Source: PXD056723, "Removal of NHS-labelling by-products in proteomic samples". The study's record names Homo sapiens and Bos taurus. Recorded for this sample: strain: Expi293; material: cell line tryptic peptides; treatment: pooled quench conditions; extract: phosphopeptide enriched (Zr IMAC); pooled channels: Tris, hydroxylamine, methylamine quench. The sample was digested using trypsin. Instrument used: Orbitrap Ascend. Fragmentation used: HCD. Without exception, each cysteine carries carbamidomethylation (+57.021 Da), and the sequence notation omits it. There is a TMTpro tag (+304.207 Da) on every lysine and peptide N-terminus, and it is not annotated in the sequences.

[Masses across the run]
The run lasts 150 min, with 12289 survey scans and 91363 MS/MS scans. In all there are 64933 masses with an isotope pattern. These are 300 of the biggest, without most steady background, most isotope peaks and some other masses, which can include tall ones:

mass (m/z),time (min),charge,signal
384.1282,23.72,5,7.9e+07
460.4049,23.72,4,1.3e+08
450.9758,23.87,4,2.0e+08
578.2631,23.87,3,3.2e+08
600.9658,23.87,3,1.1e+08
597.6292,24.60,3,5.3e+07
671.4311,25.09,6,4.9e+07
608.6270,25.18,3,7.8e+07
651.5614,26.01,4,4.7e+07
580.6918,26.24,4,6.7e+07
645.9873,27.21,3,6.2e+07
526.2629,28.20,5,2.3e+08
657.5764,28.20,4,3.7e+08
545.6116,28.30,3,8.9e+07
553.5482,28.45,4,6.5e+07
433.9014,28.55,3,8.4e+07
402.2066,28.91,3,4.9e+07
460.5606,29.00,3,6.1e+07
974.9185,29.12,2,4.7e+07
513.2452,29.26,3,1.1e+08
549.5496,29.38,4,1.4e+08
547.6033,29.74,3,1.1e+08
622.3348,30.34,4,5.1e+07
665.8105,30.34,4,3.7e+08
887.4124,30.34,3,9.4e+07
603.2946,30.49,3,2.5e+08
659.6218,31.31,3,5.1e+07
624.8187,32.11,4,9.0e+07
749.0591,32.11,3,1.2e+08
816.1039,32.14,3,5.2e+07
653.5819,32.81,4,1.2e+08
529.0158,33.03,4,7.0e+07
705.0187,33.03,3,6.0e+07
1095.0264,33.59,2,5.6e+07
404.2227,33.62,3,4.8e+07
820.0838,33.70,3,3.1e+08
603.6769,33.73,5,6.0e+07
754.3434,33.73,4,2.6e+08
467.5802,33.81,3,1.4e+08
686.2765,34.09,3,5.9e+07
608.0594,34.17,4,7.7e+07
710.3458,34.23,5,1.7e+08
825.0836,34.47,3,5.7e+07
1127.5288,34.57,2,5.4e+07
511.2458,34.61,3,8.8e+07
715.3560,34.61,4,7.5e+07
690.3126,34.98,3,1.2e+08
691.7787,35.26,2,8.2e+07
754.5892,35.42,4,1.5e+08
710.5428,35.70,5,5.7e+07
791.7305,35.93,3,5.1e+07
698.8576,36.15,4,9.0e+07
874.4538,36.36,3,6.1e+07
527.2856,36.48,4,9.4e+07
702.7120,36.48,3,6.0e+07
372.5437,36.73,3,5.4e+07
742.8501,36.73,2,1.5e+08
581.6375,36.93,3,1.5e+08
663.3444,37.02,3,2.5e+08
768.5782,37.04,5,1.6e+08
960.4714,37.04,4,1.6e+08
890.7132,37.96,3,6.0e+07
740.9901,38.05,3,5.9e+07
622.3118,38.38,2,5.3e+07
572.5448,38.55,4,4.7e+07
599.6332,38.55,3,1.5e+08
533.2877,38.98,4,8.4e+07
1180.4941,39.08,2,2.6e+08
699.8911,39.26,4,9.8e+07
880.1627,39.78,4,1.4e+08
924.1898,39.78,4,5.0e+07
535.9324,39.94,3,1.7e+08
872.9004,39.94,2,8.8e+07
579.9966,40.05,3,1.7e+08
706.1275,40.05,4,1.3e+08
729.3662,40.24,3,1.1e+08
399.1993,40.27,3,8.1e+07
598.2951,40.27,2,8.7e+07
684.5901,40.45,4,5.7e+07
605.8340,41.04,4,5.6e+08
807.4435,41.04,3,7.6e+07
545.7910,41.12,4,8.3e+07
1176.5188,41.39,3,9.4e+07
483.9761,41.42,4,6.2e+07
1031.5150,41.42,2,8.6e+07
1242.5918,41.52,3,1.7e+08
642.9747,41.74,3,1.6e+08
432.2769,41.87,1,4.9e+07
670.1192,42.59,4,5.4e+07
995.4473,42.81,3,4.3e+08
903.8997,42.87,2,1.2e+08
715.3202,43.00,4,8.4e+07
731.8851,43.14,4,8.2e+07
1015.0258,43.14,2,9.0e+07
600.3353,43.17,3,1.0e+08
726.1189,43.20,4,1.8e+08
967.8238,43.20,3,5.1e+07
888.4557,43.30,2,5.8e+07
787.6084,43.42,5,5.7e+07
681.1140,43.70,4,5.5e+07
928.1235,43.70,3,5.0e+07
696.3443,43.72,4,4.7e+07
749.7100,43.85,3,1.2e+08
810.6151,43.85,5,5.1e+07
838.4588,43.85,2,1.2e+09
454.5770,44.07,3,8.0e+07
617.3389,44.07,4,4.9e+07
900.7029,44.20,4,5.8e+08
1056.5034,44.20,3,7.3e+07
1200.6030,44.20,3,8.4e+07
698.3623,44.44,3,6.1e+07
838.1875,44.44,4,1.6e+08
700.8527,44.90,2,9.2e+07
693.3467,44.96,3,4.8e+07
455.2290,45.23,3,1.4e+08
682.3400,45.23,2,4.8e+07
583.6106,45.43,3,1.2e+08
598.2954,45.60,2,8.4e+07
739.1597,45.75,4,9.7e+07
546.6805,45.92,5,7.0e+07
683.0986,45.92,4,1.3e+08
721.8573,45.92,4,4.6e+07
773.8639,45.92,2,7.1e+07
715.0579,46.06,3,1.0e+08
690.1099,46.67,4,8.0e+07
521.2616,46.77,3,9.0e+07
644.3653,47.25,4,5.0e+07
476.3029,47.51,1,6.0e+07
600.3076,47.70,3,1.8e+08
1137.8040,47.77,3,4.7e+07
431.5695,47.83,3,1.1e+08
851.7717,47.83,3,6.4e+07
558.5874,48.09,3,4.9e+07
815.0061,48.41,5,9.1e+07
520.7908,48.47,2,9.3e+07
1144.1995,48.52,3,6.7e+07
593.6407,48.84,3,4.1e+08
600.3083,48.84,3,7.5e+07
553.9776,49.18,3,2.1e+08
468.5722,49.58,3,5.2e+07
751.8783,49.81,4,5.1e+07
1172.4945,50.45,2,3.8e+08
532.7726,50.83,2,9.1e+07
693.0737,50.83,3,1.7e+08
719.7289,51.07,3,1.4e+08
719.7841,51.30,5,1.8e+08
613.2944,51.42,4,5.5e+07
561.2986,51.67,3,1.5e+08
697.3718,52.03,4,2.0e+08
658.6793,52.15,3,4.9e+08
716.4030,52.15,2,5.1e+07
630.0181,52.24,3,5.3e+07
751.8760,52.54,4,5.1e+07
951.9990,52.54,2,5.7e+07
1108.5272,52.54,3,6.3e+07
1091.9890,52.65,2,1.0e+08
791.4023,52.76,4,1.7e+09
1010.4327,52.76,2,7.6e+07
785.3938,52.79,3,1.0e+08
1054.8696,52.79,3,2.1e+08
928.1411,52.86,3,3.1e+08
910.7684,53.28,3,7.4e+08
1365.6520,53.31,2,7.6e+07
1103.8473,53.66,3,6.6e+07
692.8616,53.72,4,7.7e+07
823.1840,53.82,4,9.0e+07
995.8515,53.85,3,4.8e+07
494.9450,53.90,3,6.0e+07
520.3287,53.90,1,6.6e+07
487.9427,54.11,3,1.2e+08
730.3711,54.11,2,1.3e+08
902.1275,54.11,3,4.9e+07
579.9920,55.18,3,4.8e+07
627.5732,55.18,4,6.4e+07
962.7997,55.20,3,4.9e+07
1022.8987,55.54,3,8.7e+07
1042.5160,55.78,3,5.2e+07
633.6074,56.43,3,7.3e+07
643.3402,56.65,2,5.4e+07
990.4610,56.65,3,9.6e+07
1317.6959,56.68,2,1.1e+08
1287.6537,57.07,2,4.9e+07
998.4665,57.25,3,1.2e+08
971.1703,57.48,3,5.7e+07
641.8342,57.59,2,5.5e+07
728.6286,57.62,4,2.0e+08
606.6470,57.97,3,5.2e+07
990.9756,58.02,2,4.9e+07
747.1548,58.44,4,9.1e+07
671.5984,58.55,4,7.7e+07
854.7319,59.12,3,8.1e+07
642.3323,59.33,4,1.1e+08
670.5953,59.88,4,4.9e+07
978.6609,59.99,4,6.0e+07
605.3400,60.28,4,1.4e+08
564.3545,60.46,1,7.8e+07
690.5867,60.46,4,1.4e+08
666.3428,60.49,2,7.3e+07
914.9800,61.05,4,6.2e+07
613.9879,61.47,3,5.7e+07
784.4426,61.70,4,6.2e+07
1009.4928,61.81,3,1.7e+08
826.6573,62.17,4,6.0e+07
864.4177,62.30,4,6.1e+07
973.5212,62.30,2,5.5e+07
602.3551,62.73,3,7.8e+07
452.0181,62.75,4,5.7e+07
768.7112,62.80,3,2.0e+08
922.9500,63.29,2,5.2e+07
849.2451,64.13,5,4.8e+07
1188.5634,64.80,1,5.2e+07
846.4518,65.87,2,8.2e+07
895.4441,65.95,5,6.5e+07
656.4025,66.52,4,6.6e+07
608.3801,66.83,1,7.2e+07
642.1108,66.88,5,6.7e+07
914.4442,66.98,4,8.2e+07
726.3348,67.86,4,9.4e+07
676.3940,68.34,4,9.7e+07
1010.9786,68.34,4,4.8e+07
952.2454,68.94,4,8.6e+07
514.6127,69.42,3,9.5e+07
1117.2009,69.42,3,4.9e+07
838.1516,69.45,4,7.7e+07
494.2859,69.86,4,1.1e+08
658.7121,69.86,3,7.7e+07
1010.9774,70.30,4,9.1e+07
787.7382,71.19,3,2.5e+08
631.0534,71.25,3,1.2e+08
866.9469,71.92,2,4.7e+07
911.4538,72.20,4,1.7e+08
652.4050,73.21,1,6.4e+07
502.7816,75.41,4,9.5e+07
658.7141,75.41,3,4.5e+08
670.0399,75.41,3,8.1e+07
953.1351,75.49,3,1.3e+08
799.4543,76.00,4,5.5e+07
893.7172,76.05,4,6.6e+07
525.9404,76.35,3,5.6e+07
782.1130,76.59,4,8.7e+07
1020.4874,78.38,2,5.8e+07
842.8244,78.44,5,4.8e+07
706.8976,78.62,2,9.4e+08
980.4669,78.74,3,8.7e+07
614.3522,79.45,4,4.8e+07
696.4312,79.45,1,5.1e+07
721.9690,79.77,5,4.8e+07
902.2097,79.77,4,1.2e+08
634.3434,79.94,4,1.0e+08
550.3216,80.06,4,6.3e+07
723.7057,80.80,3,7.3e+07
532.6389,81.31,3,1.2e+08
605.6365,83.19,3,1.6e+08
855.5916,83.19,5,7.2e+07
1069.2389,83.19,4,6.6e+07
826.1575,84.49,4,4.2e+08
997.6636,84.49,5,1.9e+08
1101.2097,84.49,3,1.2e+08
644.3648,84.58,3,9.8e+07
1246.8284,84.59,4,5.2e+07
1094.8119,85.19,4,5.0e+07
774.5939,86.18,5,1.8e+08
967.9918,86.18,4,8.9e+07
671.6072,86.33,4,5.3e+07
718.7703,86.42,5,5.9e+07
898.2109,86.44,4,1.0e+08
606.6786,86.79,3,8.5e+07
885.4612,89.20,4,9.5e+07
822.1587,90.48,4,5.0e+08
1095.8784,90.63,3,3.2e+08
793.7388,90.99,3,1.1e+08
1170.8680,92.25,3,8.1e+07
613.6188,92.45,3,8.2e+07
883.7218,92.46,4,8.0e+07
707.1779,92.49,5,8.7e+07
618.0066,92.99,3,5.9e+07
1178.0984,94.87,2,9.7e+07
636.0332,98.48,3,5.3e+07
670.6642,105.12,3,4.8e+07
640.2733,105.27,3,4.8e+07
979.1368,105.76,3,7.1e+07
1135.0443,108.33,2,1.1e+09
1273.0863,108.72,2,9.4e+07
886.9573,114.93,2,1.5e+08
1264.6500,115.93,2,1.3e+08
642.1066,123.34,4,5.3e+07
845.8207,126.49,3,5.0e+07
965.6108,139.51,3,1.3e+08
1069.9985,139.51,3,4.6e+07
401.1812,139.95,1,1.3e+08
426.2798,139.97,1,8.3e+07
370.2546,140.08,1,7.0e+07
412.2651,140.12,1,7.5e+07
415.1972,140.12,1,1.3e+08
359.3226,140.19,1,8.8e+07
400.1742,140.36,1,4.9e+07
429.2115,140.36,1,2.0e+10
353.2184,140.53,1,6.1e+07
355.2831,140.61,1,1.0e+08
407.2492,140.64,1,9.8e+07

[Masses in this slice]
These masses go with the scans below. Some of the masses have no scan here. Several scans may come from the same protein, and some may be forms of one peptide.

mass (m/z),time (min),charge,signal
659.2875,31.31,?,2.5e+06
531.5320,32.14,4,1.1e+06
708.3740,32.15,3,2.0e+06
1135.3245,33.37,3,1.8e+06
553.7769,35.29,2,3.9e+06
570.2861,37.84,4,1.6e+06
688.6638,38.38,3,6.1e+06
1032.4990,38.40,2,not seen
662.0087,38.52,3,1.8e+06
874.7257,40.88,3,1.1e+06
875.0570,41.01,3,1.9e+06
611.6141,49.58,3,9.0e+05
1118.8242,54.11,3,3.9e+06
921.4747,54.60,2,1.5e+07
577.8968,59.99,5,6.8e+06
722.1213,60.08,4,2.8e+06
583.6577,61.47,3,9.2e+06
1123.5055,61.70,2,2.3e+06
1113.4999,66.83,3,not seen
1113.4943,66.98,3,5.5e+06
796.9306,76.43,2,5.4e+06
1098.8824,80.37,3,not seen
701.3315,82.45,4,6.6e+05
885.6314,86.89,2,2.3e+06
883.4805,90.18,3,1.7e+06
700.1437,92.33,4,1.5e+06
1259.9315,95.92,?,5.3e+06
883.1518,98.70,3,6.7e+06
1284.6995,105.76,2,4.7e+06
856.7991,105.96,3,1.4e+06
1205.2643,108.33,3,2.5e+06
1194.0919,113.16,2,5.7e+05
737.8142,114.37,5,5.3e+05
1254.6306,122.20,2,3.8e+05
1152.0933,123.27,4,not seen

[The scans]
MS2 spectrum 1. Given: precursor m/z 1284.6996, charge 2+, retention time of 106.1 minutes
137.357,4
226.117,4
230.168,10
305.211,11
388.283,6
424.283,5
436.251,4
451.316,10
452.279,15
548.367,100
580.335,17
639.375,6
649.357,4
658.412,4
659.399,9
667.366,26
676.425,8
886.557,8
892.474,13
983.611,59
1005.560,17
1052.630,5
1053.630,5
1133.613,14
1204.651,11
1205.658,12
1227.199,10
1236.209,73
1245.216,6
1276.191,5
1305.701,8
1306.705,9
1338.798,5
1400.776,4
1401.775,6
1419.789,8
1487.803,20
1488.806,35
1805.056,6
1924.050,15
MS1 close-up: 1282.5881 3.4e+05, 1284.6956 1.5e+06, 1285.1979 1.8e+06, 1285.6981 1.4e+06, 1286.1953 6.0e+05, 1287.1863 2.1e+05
Labelled peaks:
- 226.12: internal PQ
- 305.21: whole tag
- 424.28: a(1)
- 436.25: internal PPLQ
- 451.32: y(1)
- 452.28: b(1)
- 548.37: y(2)
- 580.34: b(2)
- 639.38: a(3)
- 649.36: b(3)-H2O
- 658.41: y(3)-H2O
- 659.40: y(3)-NH3
- 667.37: b(3)
- 676.43: y(3)
- 886.56: y(5)
- 892.47: b(5)
- 983.61: y(6)
- 1005.56: b(6)
- 1052.63: y(7)-H3PO4
- 1053.63: y(7)-H3PO4 isotope
- 1133.61: b(7)
- 1204.65: b(8)
- 1205.66: b(8) isotope
- 1276.19: precursor-NH3++
- 1305.70: b(9)
- 1306.71: b(9) isotope
- 1400.78: b(10)-H2O
- 1401.78: b(10)-H2O isotope
- 1487.80: b(11)-H3PO4
- 1488.81: b(11)-H3PO4 isotope
First choice: FQSPQIQATIS(+79.97)PPLQPK
Match confidence: 99%

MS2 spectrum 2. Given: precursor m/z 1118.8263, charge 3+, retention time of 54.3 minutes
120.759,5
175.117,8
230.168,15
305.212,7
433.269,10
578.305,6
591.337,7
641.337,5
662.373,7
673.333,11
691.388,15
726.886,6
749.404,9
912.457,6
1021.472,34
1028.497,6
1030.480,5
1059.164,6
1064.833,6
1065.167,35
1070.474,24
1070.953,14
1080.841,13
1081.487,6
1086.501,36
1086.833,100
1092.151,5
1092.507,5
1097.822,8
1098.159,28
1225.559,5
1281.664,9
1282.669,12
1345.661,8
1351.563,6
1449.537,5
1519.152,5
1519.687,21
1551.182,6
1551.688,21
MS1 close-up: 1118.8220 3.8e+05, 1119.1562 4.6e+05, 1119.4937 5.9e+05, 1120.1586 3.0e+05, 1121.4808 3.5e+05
Labelled peaks:
- 175.12: y(1)
- 305.21: whole tag
- 433.27: b(1)
- 591.34: b(3)
- 641.34: y(8)-CH4SO++
- 662.37: b(4)
- 673.33: y(8)++
- 749.40: b(5)
- 912.46: b(6)
- 1225.56: b(9)-H3PO4
- 1281.66: y(8)-CH4SO
- 1282.67: y(8)-CH4SO isotope
- 1345.66: y(8)
First choice: QASASYDS(+79.97)EEEEEGLPM(+15.99)SYDEKR
Match confidence: 85%

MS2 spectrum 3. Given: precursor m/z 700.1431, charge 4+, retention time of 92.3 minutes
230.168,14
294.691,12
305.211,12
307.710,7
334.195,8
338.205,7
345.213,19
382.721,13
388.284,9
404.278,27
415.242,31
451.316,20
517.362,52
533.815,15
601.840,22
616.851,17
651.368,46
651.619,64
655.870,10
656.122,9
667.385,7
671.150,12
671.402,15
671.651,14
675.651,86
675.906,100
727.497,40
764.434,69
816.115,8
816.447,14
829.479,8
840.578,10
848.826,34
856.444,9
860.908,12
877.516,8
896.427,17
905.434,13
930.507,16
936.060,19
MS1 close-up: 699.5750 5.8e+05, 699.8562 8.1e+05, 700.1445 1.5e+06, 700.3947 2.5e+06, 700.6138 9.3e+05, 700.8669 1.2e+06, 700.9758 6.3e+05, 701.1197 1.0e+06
Labelled peaks:
- 294.69: y(2)++
- 305.21: whole tag
- 338.21: y(3)++
- 404.28: b(1)
- 415.24: y(5)++
- 451.32: y(1)
- 517.36: b(2)
- 675.65: precursor-H3PO4++++
- 675.91: precursor-H3PO4++++ isotope
- 727.50: b(4)
- 829.48: y(5)
- 840.58: b(5)
- 930.51: y(12)-H3PO4++
- 936.06: b(12)-H3PO4++
First choice: VLPLIGSQEQKS(+79.97)PGSHK
Match confidence: 70%
Could also be: VLPLIGS(+79.97)QEQKSPGSHK, 25%

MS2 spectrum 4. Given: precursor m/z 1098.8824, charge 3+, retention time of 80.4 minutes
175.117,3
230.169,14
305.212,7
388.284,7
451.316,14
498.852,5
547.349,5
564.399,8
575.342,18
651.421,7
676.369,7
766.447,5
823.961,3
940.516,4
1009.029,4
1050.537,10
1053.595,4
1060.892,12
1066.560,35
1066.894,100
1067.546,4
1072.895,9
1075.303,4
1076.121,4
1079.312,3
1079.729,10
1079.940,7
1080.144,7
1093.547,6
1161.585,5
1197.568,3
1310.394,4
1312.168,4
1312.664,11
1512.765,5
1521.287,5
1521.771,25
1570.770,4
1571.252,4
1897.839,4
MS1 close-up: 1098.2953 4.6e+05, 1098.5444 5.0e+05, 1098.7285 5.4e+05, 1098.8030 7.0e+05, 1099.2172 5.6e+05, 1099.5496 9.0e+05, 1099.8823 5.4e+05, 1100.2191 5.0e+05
Labelled peaks: no assignments
First choice: none found

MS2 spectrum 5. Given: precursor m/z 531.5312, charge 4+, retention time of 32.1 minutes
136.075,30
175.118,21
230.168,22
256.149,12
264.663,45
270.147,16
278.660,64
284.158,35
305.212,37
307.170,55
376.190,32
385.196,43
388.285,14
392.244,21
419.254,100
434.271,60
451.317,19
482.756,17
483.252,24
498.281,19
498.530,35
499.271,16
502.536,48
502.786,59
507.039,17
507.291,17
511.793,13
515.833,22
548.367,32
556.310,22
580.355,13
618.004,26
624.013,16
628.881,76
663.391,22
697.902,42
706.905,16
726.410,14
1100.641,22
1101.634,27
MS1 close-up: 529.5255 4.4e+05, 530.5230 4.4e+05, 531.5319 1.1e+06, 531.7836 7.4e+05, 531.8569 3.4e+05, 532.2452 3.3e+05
Labelled peaks:
- 270.15: b(2)-NH3++
- 278.66: b(2)++
- 305.21: whole tag
- 307.17: b(3)++
- 385.20: b(5)-H3PO4++
- 419.25: b(1)
- 451.32: y(1)
- 507.04: precursor-H3PO4++++
- 507.29: precursor-H3PO4++++ isotope
- 515.83: y(6)++
- 548.37: y(2)
- 556.31: b(2)
- 580.36: y(7)++
- 628.88: y(8)++
- 663.39: y(9)-H3PO4++
- 706.91: y(10)-H3PO4++
First choice: NHGSS(+79.97)PEQVVRPK
Match confidence: 95%

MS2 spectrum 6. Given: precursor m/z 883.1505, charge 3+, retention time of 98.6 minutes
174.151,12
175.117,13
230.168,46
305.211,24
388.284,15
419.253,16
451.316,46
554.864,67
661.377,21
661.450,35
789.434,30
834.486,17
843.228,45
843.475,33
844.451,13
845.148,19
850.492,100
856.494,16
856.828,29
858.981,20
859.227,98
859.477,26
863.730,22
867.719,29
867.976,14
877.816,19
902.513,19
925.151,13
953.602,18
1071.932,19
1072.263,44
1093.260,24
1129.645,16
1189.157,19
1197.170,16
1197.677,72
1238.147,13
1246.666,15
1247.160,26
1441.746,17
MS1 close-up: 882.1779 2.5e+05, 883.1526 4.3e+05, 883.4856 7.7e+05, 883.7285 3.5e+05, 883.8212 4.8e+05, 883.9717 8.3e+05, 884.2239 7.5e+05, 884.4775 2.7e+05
Labelled peaks:
- 305.21: whole tag
- 419.25: b(1)
- 451.32: y(1)
- 554.86: y(4)++
- 661.38: b(3)
- 789.43: b(4)
- 850.49: precursor-H3PO4+++
- 902.51: b(5)
- 1129.65: b(7)
- 1441.75: b(11)-H3PO4
First choice: NLEQILNGGES(+79.97)PKQK
Match confidence: 99%

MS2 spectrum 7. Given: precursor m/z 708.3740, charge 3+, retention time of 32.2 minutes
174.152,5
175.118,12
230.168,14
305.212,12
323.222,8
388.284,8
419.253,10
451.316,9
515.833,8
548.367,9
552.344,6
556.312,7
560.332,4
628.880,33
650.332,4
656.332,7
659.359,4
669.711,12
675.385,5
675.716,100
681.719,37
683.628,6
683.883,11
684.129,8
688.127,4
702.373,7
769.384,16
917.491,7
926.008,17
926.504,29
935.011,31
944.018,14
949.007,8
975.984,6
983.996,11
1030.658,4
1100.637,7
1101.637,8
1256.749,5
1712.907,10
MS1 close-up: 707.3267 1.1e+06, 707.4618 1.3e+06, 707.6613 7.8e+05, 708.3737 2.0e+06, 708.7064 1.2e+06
The same neutral mass as scan 5, at another charge and at about the same time. The peaks in common include that scan's b(1), b(2), y(1), y(2), y(6)++ and y(8)++.
Labelled peaks:
- 305.21: whole tag
- 419.25: b(1)
- 451.32: y(1)
- 515.83: y(6)++
- 548.37: y(2)
- 556.31: b(2)
- 628.88: y(8)++
- 675.72: precursor-H3PO4+++
- 702.37: precursor-H2O+++
- 769.38: b(5)-H3PO4
- 1030.66: y(6)
- 1256.75: y(8)
First choice: NHGSS(+79.97)PEQVVRPK
Match confidence: 90%
Could also be: NHGS(+79.97)SPEQVVRPK, 5%

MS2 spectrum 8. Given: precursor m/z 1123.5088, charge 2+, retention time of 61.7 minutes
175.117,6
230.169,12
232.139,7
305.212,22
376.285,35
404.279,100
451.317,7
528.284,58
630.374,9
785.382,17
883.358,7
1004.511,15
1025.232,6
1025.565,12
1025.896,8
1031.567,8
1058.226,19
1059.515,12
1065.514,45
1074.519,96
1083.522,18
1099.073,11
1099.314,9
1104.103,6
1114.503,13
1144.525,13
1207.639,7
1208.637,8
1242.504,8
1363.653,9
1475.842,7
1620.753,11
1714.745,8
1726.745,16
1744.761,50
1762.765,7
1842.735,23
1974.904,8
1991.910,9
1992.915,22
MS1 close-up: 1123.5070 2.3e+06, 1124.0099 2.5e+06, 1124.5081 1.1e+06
Labelled peaks:
- 175.12: y(1)
- 232.14: y(2)
- 305.21: whole tag
- 376.29: a(1)
- 404.28: b(1)
- 528.28: y(5)
- 630.37: b(3)
- 785.38: y(8)-H3PO4
- 883.36: y(8)
- 1004.51: b(7)
- 1074.52: precursor-H3PO4++
- 1114.50: precursor-H2O++
- 1144.53: y(11)-H3PO4
- 1242.50: y(11)
- 1363.65: b(10)
- 1620.75: b(13)-H3PO4
- 1744.76: y(17)-H3PO4
- 1842.74: y(17)
First choice: VPEASSEPFDTSS(+79.97)PQAGR
Match confidence: 80%
Could also be: VPEASSEPFDTS(+79.97)SPQAGR, 5%

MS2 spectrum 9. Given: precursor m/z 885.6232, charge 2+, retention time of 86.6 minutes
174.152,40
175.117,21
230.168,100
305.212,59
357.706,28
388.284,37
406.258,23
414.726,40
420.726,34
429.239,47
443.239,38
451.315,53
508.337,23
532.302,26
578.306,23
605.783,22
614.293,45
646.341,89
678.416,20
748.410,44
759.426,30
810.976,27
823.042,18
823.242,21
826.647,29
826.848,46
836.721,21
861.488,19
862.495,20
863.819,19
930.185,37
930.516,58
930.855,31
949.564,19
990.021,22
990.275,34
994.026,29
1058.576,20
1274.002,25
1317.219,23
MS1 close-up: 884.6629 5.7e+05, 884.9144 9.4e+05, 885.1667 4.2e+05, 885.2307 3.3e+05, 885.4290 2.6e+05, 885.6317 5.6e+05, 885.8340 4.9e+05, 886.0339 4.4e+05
Labelled peaks: no assignments
First choice: no confident match

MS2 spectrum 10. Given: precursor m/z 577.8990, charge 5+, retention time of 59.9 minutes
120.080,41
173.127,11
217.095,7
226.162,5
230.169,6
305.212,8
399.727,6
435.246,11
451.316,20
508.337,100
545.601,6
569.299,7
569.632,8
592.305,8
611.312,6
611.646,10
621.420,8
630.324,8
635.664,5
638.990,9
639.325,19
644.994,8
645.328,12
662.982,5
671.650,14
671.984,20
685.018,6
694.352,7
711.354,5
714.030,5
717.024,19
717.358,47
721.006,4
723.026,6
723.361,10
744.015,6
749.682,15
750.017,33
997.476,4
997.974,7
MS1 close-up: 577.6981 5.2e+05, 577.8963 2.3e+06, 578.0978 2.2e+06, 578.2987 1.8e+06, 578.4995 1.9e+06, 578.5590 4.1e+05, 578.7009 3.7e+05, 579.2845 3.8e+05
Labelled peaks:
- 120.08: imm. F
- 226.16: y(1)++
- 305.21: whole tag
- 399.73: b(4)++
- 435.25: b(5)++
- 451.32: y(1)
- 508.34: y(2)
- 569.30: b(12)+++
- 569.63: b(12)+++ isotope
- 621.42: y(3)
First choice: HRAEAPPLEREDS(+79.97)GTFSLGK
Match confidence: 40%
Could also be: HRAEAPPLEREDSGTFS(+79.97)LGK, 35%; HRAEAPPLEREDSGT(+79.97)FSLGK, 15%

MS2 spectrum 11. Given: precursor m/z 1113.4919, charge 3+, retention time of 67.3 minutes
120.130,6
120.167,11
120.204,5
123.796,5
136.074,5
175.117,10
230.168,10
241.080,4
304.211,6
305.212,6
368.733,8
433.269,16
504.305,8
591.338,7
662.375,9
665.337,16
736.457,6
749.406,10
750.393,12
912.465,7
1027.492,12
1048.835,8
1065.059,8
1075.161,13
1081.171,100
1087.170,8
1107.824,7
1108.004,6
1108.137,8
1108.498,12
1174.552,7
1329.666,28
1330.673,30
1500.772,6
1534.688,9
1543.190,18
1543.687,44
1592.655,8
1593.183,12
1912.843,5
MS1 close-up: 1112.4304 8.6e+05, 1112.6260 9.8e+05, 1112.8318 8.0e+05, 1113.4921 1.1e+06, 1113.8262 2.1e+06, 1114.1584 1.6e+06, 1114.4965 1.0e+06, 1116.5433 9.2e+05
Against scan 2, this peptide measures about 16.00 Da lighter. Recurring here: that scan's b(1), b(3), b(4), b(5), b(6) and y(1). Shifted by that mass, divided by the ion's charge: scan 2's y(8) to 1329.67, y(8)++ to 665.34.
Labelled peaks:
- 136.07: imm. Y
- 175.12: y(1)
- 304.21: y(2)++
- 305.21: whole tag
- 368.73: y(3)++
- 433.27: b(1)
- 504.31: b(2)
- 591.34: b(3)
- 662.38: b(4)
- 665.34: y(8)++
- 736.46: y(3)
- 749.41: b(5)
- 750.39: y(10)++
- 912.47: b(6)
- 1027.49: b(7)
- 1107.82: precursor-NH3+++
- 1329.67: y(8)
- 1330.67: y(8) isotope
First choice: QASASYDS(+79.97)EEEEEGLPMSYDEKR
Match confidence: 99%

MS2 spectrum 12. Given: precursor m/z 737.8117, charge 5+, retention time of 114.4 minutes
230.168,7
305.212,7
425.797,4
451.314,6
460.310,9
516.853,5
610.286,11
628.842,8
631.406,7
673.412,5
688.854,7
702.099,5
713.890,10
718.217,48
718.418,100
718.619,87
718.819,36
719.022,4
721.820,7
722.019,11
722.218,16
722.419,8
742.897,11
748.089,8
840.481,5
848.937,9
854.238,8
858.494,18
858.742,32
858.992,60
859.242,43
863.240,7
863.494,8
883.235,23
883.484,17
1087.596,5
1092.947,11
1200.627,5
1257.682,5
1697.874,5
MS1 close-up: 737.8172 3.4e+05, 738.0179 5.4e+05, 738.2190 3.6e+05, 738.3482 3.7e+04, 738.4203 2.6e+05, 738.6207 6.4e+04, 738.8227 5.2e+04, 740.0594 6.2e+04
Labelled peaks:
- 305.21: whole tag
- 425.80: b(2)++
- 460.31: b(3)-H3PO4++
- 516.85: b(4)-H3PO4++
- 610.29: y(5)
- 628.84: y(8)++
- 673.41: b(7)-H3PO4++
- 713.89: b(7)-NH3++
- 718.22: precursor-H3PO4^5
- 718.42: precursor-H3PO4^5 isotope
- 718.62: precursor-H3PO4^5 2nd isotope
- 718.82: precursor-H3PO4^5 3rd isotope
- 742.90: y(10)++
- 748.09: y(14)+++
- 848.94: y(12)++
- 1092.95: b(18)+++
First choice: KLS(+79.97)LPTDLKPDLDVKDNSFSR
Match confidence: 90%

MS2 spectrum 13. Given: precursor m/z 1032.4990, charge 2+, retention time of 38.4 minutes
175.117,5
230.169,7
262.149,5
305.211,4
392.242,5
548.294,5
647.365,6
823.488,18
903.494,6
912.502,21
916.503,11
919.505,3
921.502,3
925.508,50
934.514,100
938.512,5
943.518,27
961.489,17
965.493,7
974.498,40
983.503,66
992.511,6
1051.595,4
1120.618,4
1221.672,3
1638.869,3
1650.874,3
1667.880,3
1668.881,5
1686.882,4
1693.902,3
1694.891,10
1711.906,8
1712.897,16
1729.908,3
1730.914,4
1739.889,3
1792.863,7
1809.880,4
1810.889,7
Labelled peaks:
- 175.12: y(1)
- 262.15: y(2)
- 305.21: whole tag
- 392.24: b(1)
- 548.29: b(3)-H3PO4
- 647.37: b(4)-H3PO4
- 823.49: y(4)
- 938.51: y(5)
- 983.50: precursor-H3PO4++
- 1051.60: y(6)
- 1120.62: y(7)-H3PO4
- 1221.67: y(8)-H3PO4
First choice: SSS(+79.97)VTS(+79.97)IDKESR
Match confidence: 45%
Could also be: SS(+79.97)SVTS(+79.97)IDKESR, 40%; SS(+79.97)SVT(+79.97)SIDKESR, 5%; SSS(+79.97)VT(+79.97)SIDKESR, 5%

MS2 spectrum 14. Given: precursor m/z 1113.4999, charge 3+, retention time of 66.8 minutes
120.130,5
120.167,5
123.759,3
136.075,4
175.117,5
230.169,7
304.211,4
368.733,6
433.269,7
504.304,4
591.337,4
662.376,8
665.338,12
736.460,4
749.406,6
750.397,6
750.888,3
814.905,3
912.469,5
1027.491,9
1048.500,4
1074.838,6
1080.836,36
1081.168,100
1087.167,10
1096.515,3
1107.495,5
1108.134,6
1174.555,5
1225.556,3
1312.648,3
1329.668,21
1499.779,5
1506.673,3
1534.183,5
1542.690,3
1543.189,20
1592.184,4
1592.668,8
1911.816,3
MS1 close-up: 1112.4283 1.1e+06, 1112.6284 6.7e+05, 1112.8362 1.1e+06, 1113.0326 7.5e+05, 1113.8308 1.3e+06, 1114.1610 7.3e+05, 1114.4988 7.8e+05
Same precursor as scan 11 and at about the same time. The peaks in common include that scan's b(7), y(1), y(2)++, y(3), y(3)++, y(8), y(8)++ and y(10)++.
Labelled peaks:
- 136.08: imm. Y
- 175.12: y(1)
- 304.21: y(2)++
- 368.73: y(3)++
- 433.27: b(1)
- 504.30: b(2)
- 591.34: b(3)
- 662.38: b(4)
- 665.34: y(8)++
- 736.46: y(3)
- 749.41: b(5)
- 750.40: y(10)++
- 814.91: y(11)++
- 912.47: b(6)
- 1027.49: b(7)
- 1080.84: precursor-H3PO4+++
- 1081.17: precursor-H3PO4+++ isotope
- 1096.52: b(8)-H3PO4
- 1107.50: precursor-H2O+++
- 1225.56: b(9)-H3PO4
- 1312.65: y(8)-NH3
- 1329.67: y(8)
- 1499.78: y(10)
- 1911.82: b(15)-H3PO4
First choice: QASASYDS(+79.97)EEEEEGLPMSYDEKR
Match confidence: 99%

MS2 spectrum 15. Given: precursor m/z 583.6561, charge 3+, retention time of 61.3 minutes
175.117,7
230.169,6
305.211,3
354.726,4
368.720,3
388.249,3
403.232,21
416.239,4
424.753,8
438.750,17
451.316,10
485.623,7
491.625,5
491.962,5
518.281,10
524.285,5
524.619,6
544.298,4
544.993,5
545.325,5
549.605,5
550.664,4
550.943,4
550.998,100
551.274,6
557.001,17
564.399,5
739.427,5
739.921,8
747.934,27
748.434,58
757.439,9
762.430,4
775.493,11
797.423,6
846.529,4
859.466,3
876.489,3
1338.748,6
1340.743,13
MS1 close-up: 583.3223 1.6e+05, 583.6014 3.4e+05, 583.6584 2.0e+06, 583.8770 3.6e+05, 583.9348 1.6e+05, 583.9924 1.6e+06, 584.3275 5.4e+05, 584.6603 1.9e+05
Labelled peaks:
- 305.21: whole tag
- 368.72: b(3)++
- 388.25: y(4)++
- 403.23: b(4)-H3PO4++
- 438.75: b(5)-H3PO4++
- 451.32: y(1)
- 544.30: b(7)-H3PO4++
- 551.00: precursor-H3PO4+++
- 564.40: y(2)
- 775.49: y(4)
- 846.53: y(5)
- 876.49: b(5)-H3PO4
First choice: RQFS(+79.97)APNLK
Match confidence: 99%

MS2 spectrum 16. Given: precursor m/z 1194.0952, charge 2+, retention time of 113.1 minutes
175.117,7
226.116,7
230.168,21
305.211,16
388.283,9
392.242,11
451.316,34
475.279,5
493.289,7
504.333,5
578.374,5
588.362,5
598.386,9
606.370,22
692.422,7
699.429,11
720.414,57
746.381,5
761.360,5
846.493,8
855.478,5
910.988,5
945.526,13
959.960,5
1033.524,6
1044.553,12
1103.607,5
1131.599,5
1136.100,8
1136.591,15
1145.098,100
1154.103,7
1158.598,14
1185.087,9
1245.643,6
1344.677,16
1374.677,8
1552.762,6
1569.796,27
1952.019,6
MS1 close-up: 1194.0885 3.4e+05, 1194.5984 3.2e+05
Labelled peaks:
- 226.12: internal PQ
- 305.21: whole tag
- 392.24: b(1)
- 451.32: y(1)
- 475.28: b(2)-H2O
- 493.29: b(2)
- 578.37: a(3)
- 588.36: b(3)-H2O
- 598.39: y(2)
- 606.37: b(3)
- 692.42: a(4)
- 699.43: y(3)
- 720.41: b(4)
- 846.49: y(4)
- 945.53: b(6)
- 1044.55: y(6)-H3PO4
- 1103.61: a(7)
- 1131.60: b(7)
- 1145.10: precursor-H3PO4++
- 1158.60: y(7)-H3PO4
- 1185.09: precursor-H2O++
- 1245.64: b(8)
- 1344.68: y(8)-H3PO4
- 1374.68: b(9)
- 1569.80: y(10)-H3PO4
First choice: STLNPQWNES(+79.97)FTFK
Match confidence: 99%

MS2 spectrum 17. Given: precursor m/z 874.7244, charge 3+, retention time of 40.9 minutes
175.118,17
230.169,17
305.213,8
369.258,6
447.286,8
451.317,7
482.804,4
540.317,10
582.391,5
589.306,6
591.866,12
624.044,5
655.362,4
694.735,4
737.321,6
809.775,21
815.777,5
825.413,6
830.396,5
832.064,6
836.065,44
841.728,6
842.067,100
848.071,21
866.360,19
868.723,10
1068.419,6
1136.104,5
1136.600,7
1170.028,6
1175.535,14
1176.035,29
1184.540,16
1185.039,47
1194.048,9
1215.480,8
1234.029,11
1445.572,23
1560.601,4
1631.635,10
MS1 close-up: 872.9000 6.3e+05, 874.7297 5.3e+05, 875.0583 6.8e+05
Labelled peaks:
- 175.12: y(1)
- 305.21: whole tag
- 369.26: b(1)++
- 447.29: b(3)-H3PO4++
- 482.80: b(4)-H3PO4++
- 540.32: b(5)-H3PO4++
- 589.31: b(5)++
- 655.36: b(7)-H3PO4++
- 737.32: y(6)
- 842.07: precursor-H3PO4+++
- 866.36: y(7)
- 868.72: precursor-H2O+++
- 1068.42: y(9)
- 1175.54: b(16)-H3PO4++
- 1176.04: b(16)-H3PO4++ isotope
- 1215.48: y(10)
- 1445.57: y(12)
- 1560.60: y(13)
- 1631.64: y(14)
First choice: KSS(+79.97)ADTEFSDECTTAER
Match confidence: 70%
Could also be: KS(+79.97)SADTEFSDECTTAER, 30%

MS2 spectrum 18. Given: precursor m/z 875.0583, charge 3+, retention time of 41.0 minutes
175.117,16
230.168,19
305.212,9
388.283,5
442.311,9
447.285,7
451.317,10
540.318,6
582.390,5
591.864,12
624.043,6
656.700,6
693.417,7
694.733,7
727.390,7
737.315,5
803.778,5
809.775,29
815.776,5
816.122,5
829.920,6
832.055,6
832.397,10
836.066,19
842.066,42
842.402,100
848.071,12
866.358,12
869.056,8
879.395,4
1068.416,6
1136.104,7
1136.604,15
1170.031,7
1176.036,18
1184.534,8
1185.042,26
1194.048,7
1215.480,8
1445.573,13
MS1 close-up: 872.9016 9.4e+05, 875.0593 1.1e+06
Labelled peaks:
- 175.12: y(1)
- 305.21: whole tag
- 447.29: b(3)-H3PO4++
- 540.32: b(5)-H3PO4++
- 737.32: y(6)
- 829.92: b(10)-H3PO4++
- 842.07: precursor-H3PO4+++
- 842.40: precursor-H3PO4+++ isotope
- 866.36: y(7)
- 869.06: precursor-NH3+++
- 1068.42: y(9)
- 1215.48: y(10)
- 1445.57: y(12)
First choice: KSS(+79.97)ADTEFSDECTTAER as its M+1 isotope
Match confidence: 60%
Could also be: KS(+79.97)SADTEFSDECTTAER as its M+1 isotope, 30%

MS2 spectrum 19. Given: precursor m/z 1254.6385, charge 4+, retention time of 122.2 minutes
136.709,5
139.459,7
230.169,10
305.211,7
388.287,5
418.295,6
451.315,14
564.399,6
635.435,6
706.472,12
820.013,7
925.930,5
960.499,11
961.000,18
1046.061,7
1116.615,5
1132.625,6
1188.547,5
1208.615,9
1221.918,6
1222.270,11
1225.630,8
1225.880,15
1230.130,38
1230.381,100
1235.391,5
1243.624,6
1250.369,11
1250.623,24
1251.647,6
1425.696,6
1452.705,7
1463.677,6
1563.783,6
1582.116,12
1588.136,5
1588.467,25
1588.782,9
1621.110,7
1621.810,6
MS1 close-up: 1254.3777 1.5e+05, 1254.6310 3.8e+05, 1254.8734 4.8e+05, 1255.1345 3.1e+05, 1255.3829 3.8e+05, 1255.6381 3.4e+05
Labelled peaks:
- 305.21: whole tag
- 418.30: b(1)
- 451.32: y(1)
- 564.40: y(2)
- 635.44: y(3)
- 706.47: y(4)
- 820.01: y(10)++
- 960.50: b(15)++
- 961.00: b(15)++ isotope
- 1208.62: b(20)++
- 1243.62: b(21)-NH3++
First choice: LASNALQEPSSFRVDGIPNDSSDS(+79.97)EMEDKTTANLAALK as its M+1 isotope
Match confidence: 15%
Could also be: LASNALQEPSSFRVDGIPNDSS(+79.97)DSEMEDKTTANLAALK as its M+1 isotope, 15%; LASNALQEPSSFRVDGIPNDS(+79.97)SDSEMEDKTTANLAALK as its M+1 isotope, 10%; LASN(+0.98)ALQEPSSFRVDGIPNDS(+79.97)SDSEMEDKTTANLAALK, 10%

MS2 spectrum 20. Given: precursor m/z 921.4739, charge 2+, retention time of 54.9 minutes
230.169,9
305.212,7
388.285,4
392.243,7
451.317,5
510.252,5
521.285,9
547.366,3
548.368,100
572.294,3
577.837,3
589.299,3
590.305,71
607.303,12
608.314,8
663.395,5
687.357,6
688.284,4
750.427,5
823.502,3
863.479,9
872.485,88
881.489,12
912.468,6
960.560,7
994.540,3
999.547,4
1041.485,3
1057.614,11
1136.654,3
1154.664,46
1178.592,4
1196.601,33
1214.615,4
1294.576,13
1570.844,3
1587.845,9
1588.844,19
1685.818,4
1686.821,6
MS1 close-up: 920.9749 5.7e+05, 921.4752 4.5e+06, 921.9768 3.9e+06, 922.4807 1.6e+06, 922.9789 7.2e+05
Labelled peaks:
- 305.21: whole tag
- 392.24: b(1)
- 451.32: y(1)
- 510.25: internal PPLSD
- 521.29: b(2)
- 548.37: y(2)
- 577.84: y(8)++
- 590.31: b(3)-H3PO4
- 607.30: internal PPPLSD
- 663.40: y(3)
- 687.36: b(4)-H3PO4
- 688.28: b(3)
- 750.43: y(4)
- 872.49: precursor-H3PO4++
- 912.47: precursor-H2O++
- 960.56: y(6)
- 994.54: b(7)-H3PO4
- 1057.61: y(7)
- 1136.65: y(8)-H2O
- 1154.66: y(8)
- 1196.60: b(9)-H3PO4
- 1294.58: b(9)
First choice: SES(+79.97)PPPLSDPK
Match confidence: 99%

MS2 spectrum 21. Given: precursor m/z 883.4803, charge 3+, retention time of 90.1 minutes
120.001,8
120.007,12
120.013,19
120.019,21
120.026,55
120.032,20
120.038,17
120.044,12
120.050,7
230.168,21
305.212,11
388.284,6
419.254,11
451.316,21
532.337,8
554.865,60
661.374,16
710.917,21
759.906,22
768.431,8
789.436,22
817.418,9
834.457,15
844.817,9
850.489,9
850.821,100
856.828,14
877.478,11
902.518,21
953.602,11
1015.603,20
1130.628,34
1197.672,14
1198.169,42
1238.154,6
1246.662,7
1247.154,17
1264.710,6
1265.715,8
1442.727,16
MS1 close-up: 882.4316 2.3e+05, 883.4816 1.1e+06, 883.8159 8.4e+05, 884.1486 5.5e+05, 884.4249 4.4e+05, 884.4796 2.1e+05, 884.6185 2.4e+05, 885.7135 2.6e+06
Against scan 6, the neutral mass is about 0.99 Da heavier. The peaks in common include scan 6's b(1), b(3), b(4), b(5), y(1) and y(4)++. Shifted by that mass: that scan's b(7) to 1130.63.
Labelled peaks:
- 305.21: whole tag
- 419.25: b(1)
- 451.32: y(1)
- 532.34: b(2)
- 554.87: y(4)++
- 661.37: b(3)
- 710.92: y(8)-H3PO4++
- 759.91: y(8)++
- 768.43: y(9)-H3PO4++
- 789.44: b(4)
- 817.42: y(9)++
- 850.82: precursor-H3PO4+++
- 877.48: precursor-H2O+++
- 902.52: b(5)
- 1015.60: b(6)
- 1130.63: b(7)
- 1442.73: b(11)-H3PO4
First choice: NLEQILN(+0.98)GGES(+79.97)PKQK
Match confidence: 90%

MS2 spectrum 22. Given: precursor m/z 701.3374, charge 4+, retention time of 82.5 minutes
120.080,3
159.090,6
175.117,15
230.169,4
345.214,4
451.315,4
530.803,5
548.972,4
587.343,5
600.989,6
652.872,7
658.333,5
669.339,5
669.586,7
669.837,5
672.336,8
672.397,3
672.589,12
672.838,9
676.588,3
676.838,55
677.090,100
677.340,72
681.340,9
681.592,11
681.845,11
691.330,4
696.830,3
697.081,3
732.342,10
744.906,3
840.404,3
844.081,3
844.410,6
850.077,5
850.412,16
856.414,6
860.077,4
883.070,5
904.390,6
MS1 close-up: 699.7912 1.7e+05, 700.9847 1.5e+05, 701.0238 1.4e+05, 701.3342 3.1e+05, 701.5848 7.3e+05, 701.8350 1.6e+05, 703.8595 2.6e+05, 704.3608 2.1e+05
Labelled peaks:
- 159.09: imm. W
- 175.12: y(1)
- 345.21: b(3)++
- 530.80: b(7)++
- 548.97: b(11)+++
- 587.34: b(8)++
- 672.40: b(3)-NH3
- 676.84: precursor-H3PO4++++
- 677.09: precursor-H3PO4++++ isotope
- 677.34: precursor-H3PO4++++ 2nd isotope
- 696.83: precursor-H2O++++
- 697.08: precursor-NH3++++
- 732.34: y(6)
- 744.91: b(10)++
- 904.39: y(8)
First choice: IRDLSGNLWERSS(+79.97)GDGEELER
Match confidence: 50%
Could also be: IRDLSGNLWERS(+79.97)SGDGEELER, 40%

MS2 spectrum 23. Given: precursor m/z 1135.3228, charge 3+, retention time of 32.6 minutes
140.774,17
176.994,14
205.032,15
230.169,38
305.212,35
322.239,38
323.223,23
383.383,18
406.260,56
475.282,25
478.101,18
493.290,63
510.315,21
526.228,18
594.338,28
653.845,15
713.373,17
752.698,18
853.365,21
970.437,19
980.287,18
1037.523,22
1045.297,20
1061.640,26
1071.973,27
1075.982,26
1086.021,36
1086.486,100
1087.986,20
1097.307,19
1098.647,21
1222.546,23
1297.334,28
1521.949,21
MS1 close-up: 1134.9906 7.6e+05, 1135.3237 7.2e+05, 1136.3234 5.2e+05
Labelled peaks: no assignments
First choice: no confident match

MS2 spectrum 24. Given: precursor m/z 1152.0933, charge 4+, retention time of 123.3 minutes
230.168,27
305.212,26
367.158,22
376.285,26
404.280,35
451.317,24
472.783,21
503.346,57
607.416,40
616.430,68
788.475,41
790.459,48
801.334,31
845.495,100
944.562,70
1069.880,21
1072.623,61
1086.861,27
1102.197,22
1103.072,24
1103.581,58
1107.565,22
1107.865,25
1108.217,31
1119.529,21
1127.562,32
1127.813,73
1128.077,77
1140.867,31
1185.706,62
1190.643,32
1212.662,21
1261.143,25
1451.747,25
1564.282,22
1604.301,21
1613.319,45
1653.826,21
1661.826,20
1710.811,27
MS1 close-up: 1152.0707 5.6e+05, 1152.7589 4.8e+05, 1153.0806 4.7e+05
Labelled peaks: no assignments
First choice: no peptide assigned

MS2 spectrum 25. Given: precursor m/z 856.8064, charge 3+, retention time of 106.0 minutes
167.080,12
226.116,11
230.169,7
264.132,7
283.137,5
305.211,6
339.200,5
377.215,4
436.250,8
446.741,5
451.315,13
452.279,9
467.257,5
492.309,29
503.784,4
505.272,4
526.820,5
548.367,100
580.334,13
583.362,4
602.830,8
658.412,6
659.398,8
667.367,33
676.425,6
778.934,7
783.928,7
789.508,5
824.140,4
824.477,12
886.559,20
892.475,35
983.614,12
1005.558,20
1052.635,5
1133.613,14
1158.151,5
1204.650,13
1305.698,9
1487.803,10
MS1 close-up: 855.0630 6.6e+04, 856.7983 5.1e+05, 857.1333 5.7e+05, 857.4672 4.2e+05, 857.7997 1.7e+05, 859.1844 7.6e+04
Same neutral mass as scan 1, at another charge and at about the same time. The peaks in common include that scan's b(7), b(8), b(9), y(1), y(2), y(3), y(5) and y(6).
Labelled peaks:
- 226.12: internal PQ
- 305.21: whole tag
- 339.20: internal PQI
- 436.25: internal PPLQ
- 451.32: y(1)
- 452.28: b(1)
- 467.26: internal PQIQ
- 492.31: y(6)++
- 526.82: y(7)-H3PO4++
- 548.37: y(2)
- 580.33: b(2)
- 583.36: y(8)-H3PO4++
- 658.41: y(3)-H2O
- 659.40: y(3)-NH3
- 667.37: b(3)
- 676.43: y(3)
- 789.51: y(4)
- 824.14: precursor-H3PO4+++
- 824.48: precursor-H3PO4+++ isotope
- 886.56: y(5)
- 892.48: b(5)
- 983.61: y(6)
- 1005.56: b(6)
- 1052.64: y(7)-H3PO4
- 1133.61: b(7)
- 1204.65: b(8)
- 1305.70: b(9)
- 1487.80: b(11)-H3PO4
First choice: FQSPQIQATIS(+79.97)PPLQPK
Match confidence: 99%

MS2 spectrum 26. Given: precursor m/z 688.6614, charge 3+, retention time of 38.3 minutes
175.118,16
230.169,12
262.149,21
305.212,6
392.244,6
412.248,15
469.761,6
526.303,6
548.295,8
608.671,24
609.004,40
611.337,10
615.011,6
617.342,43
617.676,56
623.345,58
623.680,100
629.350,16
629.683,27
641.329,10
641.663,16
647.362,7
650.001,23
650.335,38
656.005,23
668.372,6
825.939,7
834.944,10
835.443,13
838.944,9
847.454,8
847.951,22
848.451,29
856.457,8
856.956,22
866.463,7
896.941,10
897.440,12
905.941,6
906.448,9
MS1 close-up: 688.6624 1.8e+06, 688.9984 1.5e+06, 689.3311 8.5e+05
Labelled peaks:
- 175.12: y(1)
- 262.15: y(2)
- 305.21: whole tag
- 392.24: b(1)
- 412.25: y(4)++
- 469.76: y(5)++
- 526.30: y(6)++
- 548.30: b(3)-H3PO4
- 611.34: y(8)-H3PO4++
- 647.36: b(4)-H3PO4
- 656.01: precursor-H3PO4+++
First choice: SS(+79.97)SVTS(+79.97)IDKESR
Match confidence: 45%
Could also be: SSS(+79.97)VTS(+79.97)IDKESR, 20%; SS(+79.97)SVT(+79.97)SIDKESR, 20%; SSS(+79.97)VT(+79.97)SIDKESR, 10%

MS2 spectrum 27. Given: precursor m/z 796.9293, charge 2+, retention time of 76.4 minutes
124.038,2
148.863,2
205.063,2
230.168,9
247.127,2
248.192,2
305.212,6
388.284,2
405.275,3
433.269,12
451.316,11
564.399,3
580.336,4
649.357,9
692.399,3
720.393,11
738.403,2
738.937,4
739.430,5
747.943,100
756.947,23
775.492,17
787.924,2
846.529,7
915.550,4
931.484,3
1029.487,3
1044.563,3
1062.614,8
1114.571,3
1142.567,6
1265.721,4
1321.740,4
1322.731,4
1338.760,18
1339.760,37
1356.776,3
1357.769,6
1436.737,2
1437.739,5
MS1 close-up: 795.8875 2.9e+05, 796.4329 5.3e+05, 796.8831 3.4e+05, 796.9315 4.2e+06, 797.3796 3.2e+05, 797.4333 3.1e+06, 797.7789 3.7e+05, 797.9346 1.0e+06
Relative to scan 15, this peptide measures about 156.10 Da lighter. Recurring here: scan 15's y(1), y(2), y(4) and y(5).
Labelled peaks:
- 305.21: whole tag
- 405.28: a(1)
- 433.27: b(1)
- 451.32: y(1)
- 564.40: y(2)
- 580.34: b(2)
- 649.36: b(3)-H3PO4
- 720.39: b(4)-H3PO4
- 747.94: precursor-H3PO4++
- 775.49: y(4)
- 787.92: precursor-H2O++
- 846.53: y(5)
- 915.55: y(6)-H3PO4
- 931.48: b(6)-H3PO4
- 1044.56: b(7)-H3PO4
- 1062.61: y(7)-H3PO4
First choice: QFS(+79.97)APNLK
Match confidence: 99%

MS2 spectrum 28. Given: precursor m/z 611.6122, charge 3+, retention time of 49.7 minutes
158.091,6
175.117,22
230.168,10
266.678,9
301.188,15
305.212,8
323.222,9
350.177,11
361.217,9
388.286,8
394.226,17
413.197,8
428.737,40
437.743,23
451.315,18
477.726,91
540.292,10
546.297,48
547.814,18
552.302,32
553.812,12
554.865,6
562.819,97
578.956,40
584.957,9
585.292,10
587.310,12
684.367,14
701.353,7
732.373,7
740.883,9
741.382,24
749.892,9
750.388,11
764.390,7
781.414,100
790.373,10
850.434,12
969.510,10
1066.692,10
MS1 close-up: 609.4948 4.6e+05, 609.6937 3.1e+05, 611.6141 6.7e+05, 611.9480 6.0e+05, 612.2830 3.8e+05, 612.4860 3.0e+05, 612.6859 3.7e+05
Labelled peaks:
- 158.09: y(1)-NH3
- 175.12: y(1)
- 266.68: b(2)++
- 301.19: b(3)-H3PO4++
- 305.21: whole tag
- 350.18: b(3)++
- 361.22: y(3)
- 394.23: b(4)-H3PO4++
- 413.20: internal PEVS
- 477.73: b(5)-H3PO4++
- 578.96: precursor-H3PO4+++
- 587.31: y(5)
- 684.37: y(6)
- 764.39: y(7)-NH3
- 781.41: y(7)
- 850.43: y(8)-H3PO4
First choice: ARS(+79.97)WS(+79.97)PPPEVSR
Match confidence: 99%

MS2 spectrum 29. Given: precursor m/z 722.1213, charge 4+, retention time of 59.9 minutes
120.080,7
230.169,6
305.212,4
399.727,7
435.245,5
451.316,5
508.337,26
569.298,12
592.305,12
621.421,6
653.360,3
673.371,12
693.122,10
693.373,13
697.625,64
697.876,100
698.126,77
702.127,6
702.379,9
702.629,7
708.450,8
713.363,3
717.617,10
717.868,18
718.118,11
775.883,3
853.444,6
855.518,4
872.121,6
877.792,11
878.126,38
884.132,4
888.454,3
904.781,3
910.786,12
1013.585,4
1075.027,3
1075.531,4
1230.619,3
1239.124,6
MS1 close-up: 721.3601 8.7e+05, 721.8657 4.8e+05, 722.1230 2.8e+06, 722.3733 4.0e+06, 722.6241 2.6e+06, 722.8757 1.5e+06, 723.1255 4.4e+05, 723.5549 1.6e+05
Labelled peaks:
- 120.08: imm. F
- 305.21: whole tag
- 399.73: b(4)++
- 435.25: b(5)++
- 451.32: y(1)
- 508.34: y(2)
- 569.30: b(12)+++
- 621.42: y(3)
- 653.36: b(9)++
- 697.63: precursor-H3PO4++++
- 697.88: precursor-H3PO4++++ isotope
- 698.13: precursor-H3PO4++++ 2nd isotope
- 708.45: y(4)
- 717.62: precursor-H2O++++
- 717.87: precursor-NH3++++
- 718.12: precursor-NH3++++ isotope
- 853.44: b(12)++
- 855.52: y(5)
- 1013.59: y(7)
First choice: HRAEAPPLEREDS(+79.97)GTFSLGK
Match confidence: 90%
Could also be: HRAEAPPLEREDSGT(+79.97)FSLGK, 5%

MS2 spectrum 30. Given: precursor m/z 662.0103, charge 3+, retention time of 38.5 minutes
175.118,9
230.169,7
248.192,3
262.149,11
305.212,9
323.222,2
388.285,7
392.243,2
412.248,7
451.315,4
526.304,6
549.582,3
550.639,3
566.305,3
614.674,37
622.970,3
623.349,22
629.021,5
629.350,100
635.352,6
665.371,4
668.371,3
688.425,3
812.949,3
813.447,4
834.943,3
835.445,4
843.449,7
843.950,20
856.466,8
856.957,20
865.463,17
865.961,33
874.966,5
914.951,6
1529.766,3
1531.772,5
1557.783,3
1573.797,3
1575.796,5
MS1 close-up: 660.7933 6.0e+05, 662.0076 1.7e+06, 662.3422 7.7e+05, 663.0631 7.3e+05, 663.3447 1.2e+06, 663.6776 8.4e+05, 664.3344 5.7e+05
Labelled peaks:
- 175.12: y(1)
- 262.15: y(2)
- 305.21: whole tag
- 392.24: b(1)
- 412.25: y(4)++
- 526.30: y(6)++
- 566.31: b(3)
- 629.35: precursor-H3PO4+++
- 665.37: b(4)
- 812.95: b(10)-H3PO4++
- 813.45: b(10)-H3PO4++ isotope
- 835.45: b(6)-H3PO4
- 856.47: b(11)-H3PO4++
- 1575.80: b(9)-H2O
First choice: SSSVTS(+79.97)IDKESR
Match confidence: 75%
Could also be: SSSVT(+79.97)SIDKESR, 20%

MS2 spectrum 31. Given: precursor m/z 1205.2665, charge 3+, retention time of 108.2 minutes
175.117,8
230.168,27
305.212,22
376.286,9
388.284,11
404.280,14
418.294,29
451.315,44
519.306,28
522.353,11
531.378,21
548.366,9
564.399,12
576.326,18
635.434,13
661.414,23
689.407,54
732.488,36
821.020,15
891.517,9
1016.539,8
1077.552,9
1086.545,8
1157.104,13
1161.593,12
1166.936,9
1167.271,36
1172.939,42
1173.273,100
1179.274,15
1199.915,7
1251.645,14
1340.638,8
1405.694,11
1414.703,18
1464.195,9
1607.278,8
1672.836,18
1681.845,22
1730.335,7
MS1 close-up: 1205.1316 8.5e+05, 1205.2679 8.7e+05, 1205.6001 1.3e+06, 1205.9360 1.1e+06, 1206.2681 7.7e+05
Labelled peaks:
- 305.21: whole tag
- 376.29: a(1)
- 404.28: b(1)
- 451.32: y(1)
- 519.31: b(2)
- 564.40: y(2)
- 576.33: b(3)
- 635.43: y(3)
- 661.41: a(4)
- 689.41: b(4)
First choice: VDGIPNDS(+79.97)SDSEMEDKTTANLAALK
Match confidence: 40%
Could also be: VDGIPNDSS(+79.97)DSEMEDKTTANLAALK, 20%; VDGIPNDSSDS(+79.97)EMEDKTTANLAALK, 15%; VDGIPNDSSDSEMEDKTT(+79.97)ANLAALK, 5%

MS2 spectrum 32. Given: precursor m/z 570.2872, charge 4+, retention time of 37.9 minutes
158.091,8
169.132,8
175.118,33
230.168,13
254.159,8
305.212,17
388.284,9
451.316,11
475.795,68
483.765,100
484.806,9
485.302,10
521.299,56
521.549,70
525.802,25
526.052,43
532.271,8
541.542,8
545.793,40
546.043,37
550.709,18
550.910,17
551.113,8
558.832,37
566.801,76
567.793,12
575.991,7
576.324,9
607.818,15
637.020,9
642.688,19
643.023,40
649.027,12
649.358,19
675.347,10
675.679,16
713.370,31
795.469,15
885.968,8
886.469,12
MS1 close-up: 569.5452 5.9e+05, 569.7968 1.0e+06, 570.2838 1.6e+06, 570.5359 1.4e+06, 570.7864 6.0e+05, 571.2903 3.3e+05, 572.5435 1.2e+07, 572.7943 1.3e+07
Labelled peaks:
- 158.09: y(1)-NH3
- 175.12: y(1)
- 305.21: whole tag
- 475.80: b(4)-H3PO4++
- 483.77: y(8)++
- 545.79: precursor-H3PO4++++
- 546.04: precursor-H3PO4++++ isotope
- 566.80: y(10)-H3PO4++
- 607.82: b(6)-H3PO4++
- 713.37: y(6)
First choice: GSKS(+79.97)PS(+79.97)PRPNMPVR
Match confidence: 80%
Could also be: GS(+79.97)KSPS(+79.97)PRPNMPVR, 5%

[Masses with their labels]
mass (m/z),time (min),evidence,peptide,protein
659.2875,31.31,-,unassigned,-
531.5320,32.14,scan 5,NHGSS(+79.97)PEQVVRPK,PJA2
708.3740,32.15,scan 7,NHGSS(+79.97)PEQVVRPK (site uncertain),PJA2
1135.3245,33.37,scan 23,unassigned,-
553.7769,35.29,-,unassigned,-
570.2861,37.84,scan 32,GSKS(+79.97)PS(+79.97)PRPNMPVR (site uncertain),YTHDC2
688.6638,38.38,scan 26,SS(+79.97)SVTS(+79.97)IDKESR (site uncertain),STXBP5
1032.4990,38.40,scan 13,SSS(+79.97)VTS(+79.97)IDKESR (site uncertain),STXBP5
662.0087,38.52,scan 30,SSSVTS(+79.97)IDKESR (site uncertain),STXBP5
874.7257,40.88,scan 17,KSS(+79.97)ADTEFSDECTTAER (site uncertain),YTHDC2
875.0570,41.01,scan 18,KSS(+79.97)ADTEFSDECTTAER as its M+1 isotope (site uncertain),YTHDC2
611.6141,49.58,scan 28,ARS(+79.97)WS(+79.97)PPPEVSR,ACSS2
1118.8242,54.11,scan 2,QASASYDS(+79.97)EEEEEGLPM(+15.99)SYDEKR,BRD3
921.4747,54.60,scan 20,SES(+79.97)PPPLSDPK,BRD3
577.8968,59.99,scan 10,HRAEAPPLEREDS(+79.97)GTFSLGK (site uncertain),PRKRA
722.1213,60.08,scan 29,HRAEAPPLEREDS(+79.97)GTFSLGK (site uncertain),PRKRA
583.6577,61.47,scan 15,RQFS(+79.97)APNLK,KIF1B (or a close relative)
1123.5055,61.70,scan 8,VPEASSEPFDTSS(+79.97)PQAGR (site uncertain),ZHX3
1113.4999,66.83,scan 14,QASASYDS(+79.97)EEEEEGLPMSYDEKR,BRD3
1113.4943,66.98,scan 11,QASASYDS(+79.97)EEEEEGLPMSYDEKR,BRD3
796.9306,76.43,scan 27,QFS(+79.97)APNLK,KIF1B (or a close relative)
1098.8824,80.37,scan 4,unassigned,-
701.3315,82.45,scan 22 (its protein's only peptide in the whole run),IRDLSGNLWERSS(+79.97)GDGEELER (site uncertain),SLC35A5 (rests on one peptide)
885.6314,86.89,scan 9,unassigned,-
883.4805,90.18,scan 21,NLEQILN(+0.98)GGES(+79.97)PKQK,STRN3
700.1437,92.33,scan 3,VLPLIGSQEQKS(+79.97)PGSHK (site uncertain),KIF1B
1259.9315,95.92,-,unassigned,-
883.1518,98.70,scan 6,NLEQILNGGES(+79.97)PKQK,STRN3
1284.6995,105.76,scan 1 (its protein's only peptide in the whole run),FQSPQIQATIS(+79.97)PPLQPK,DHX29 (rests on one peptide)
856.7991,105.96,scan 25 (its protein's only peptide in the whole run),FQSPQIQATIS(+79.97)PPLQPK,DHX29 (rests on one peptide)
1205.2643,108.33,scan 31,VDGIPNDS(+79.97)SDSEMEDKTTANLAALK (site uncertain),YTHDC2
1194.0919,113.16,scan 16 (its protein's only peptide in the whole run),STLNPQWNES(+79.97)FTFK,PRKCA (rests on one peptide)
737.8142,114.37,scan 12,KLS(+79.97)LPTDLKPDLDVKDNSFSR,STXBP5
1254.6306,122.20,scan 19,LASNALQEPSSFRVDGIPNDSSDS(+79.97)EMEDKTTANLAALK as its M+1 isotope (only a guess),"YTHDC2, if the peptide is right"
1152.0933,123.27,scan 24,unassigned,-

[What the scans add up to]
- Scans 2, 11, 14 and 20: 2 peptides of Bromodomain-containing protein 3 (BRD3, Q15059). These scans cover residues 261-271 and 556-578 of its 726 residues.
- Scans 3, 15 and 27: 3 peptides of Isoform 3 of Kinesin-like protein KIF1B (KIF1B, O60333-3). These scans cover residues 857-873 and 1138-1146 of its 1153 residues. 2 of the peptides could also come from a close relative.
- Scans 12, 13, 26 and 30: 2 peptides of Syntaxin-binding protein 5 (STXBP5, Q5T5C0). These scans cover residues 757-777 and 780-791 of its 1151 residues.
- Scans 17, 18, 31 and 32: 3 peptides of 3'-5' RNA helicase YTHDC2 (YTHDC2, Q9H6S0). These scans cover residues 1082-1106, 1200-1216 and 1276-1289 of its 1430 residues. Scan 19 may belong here too.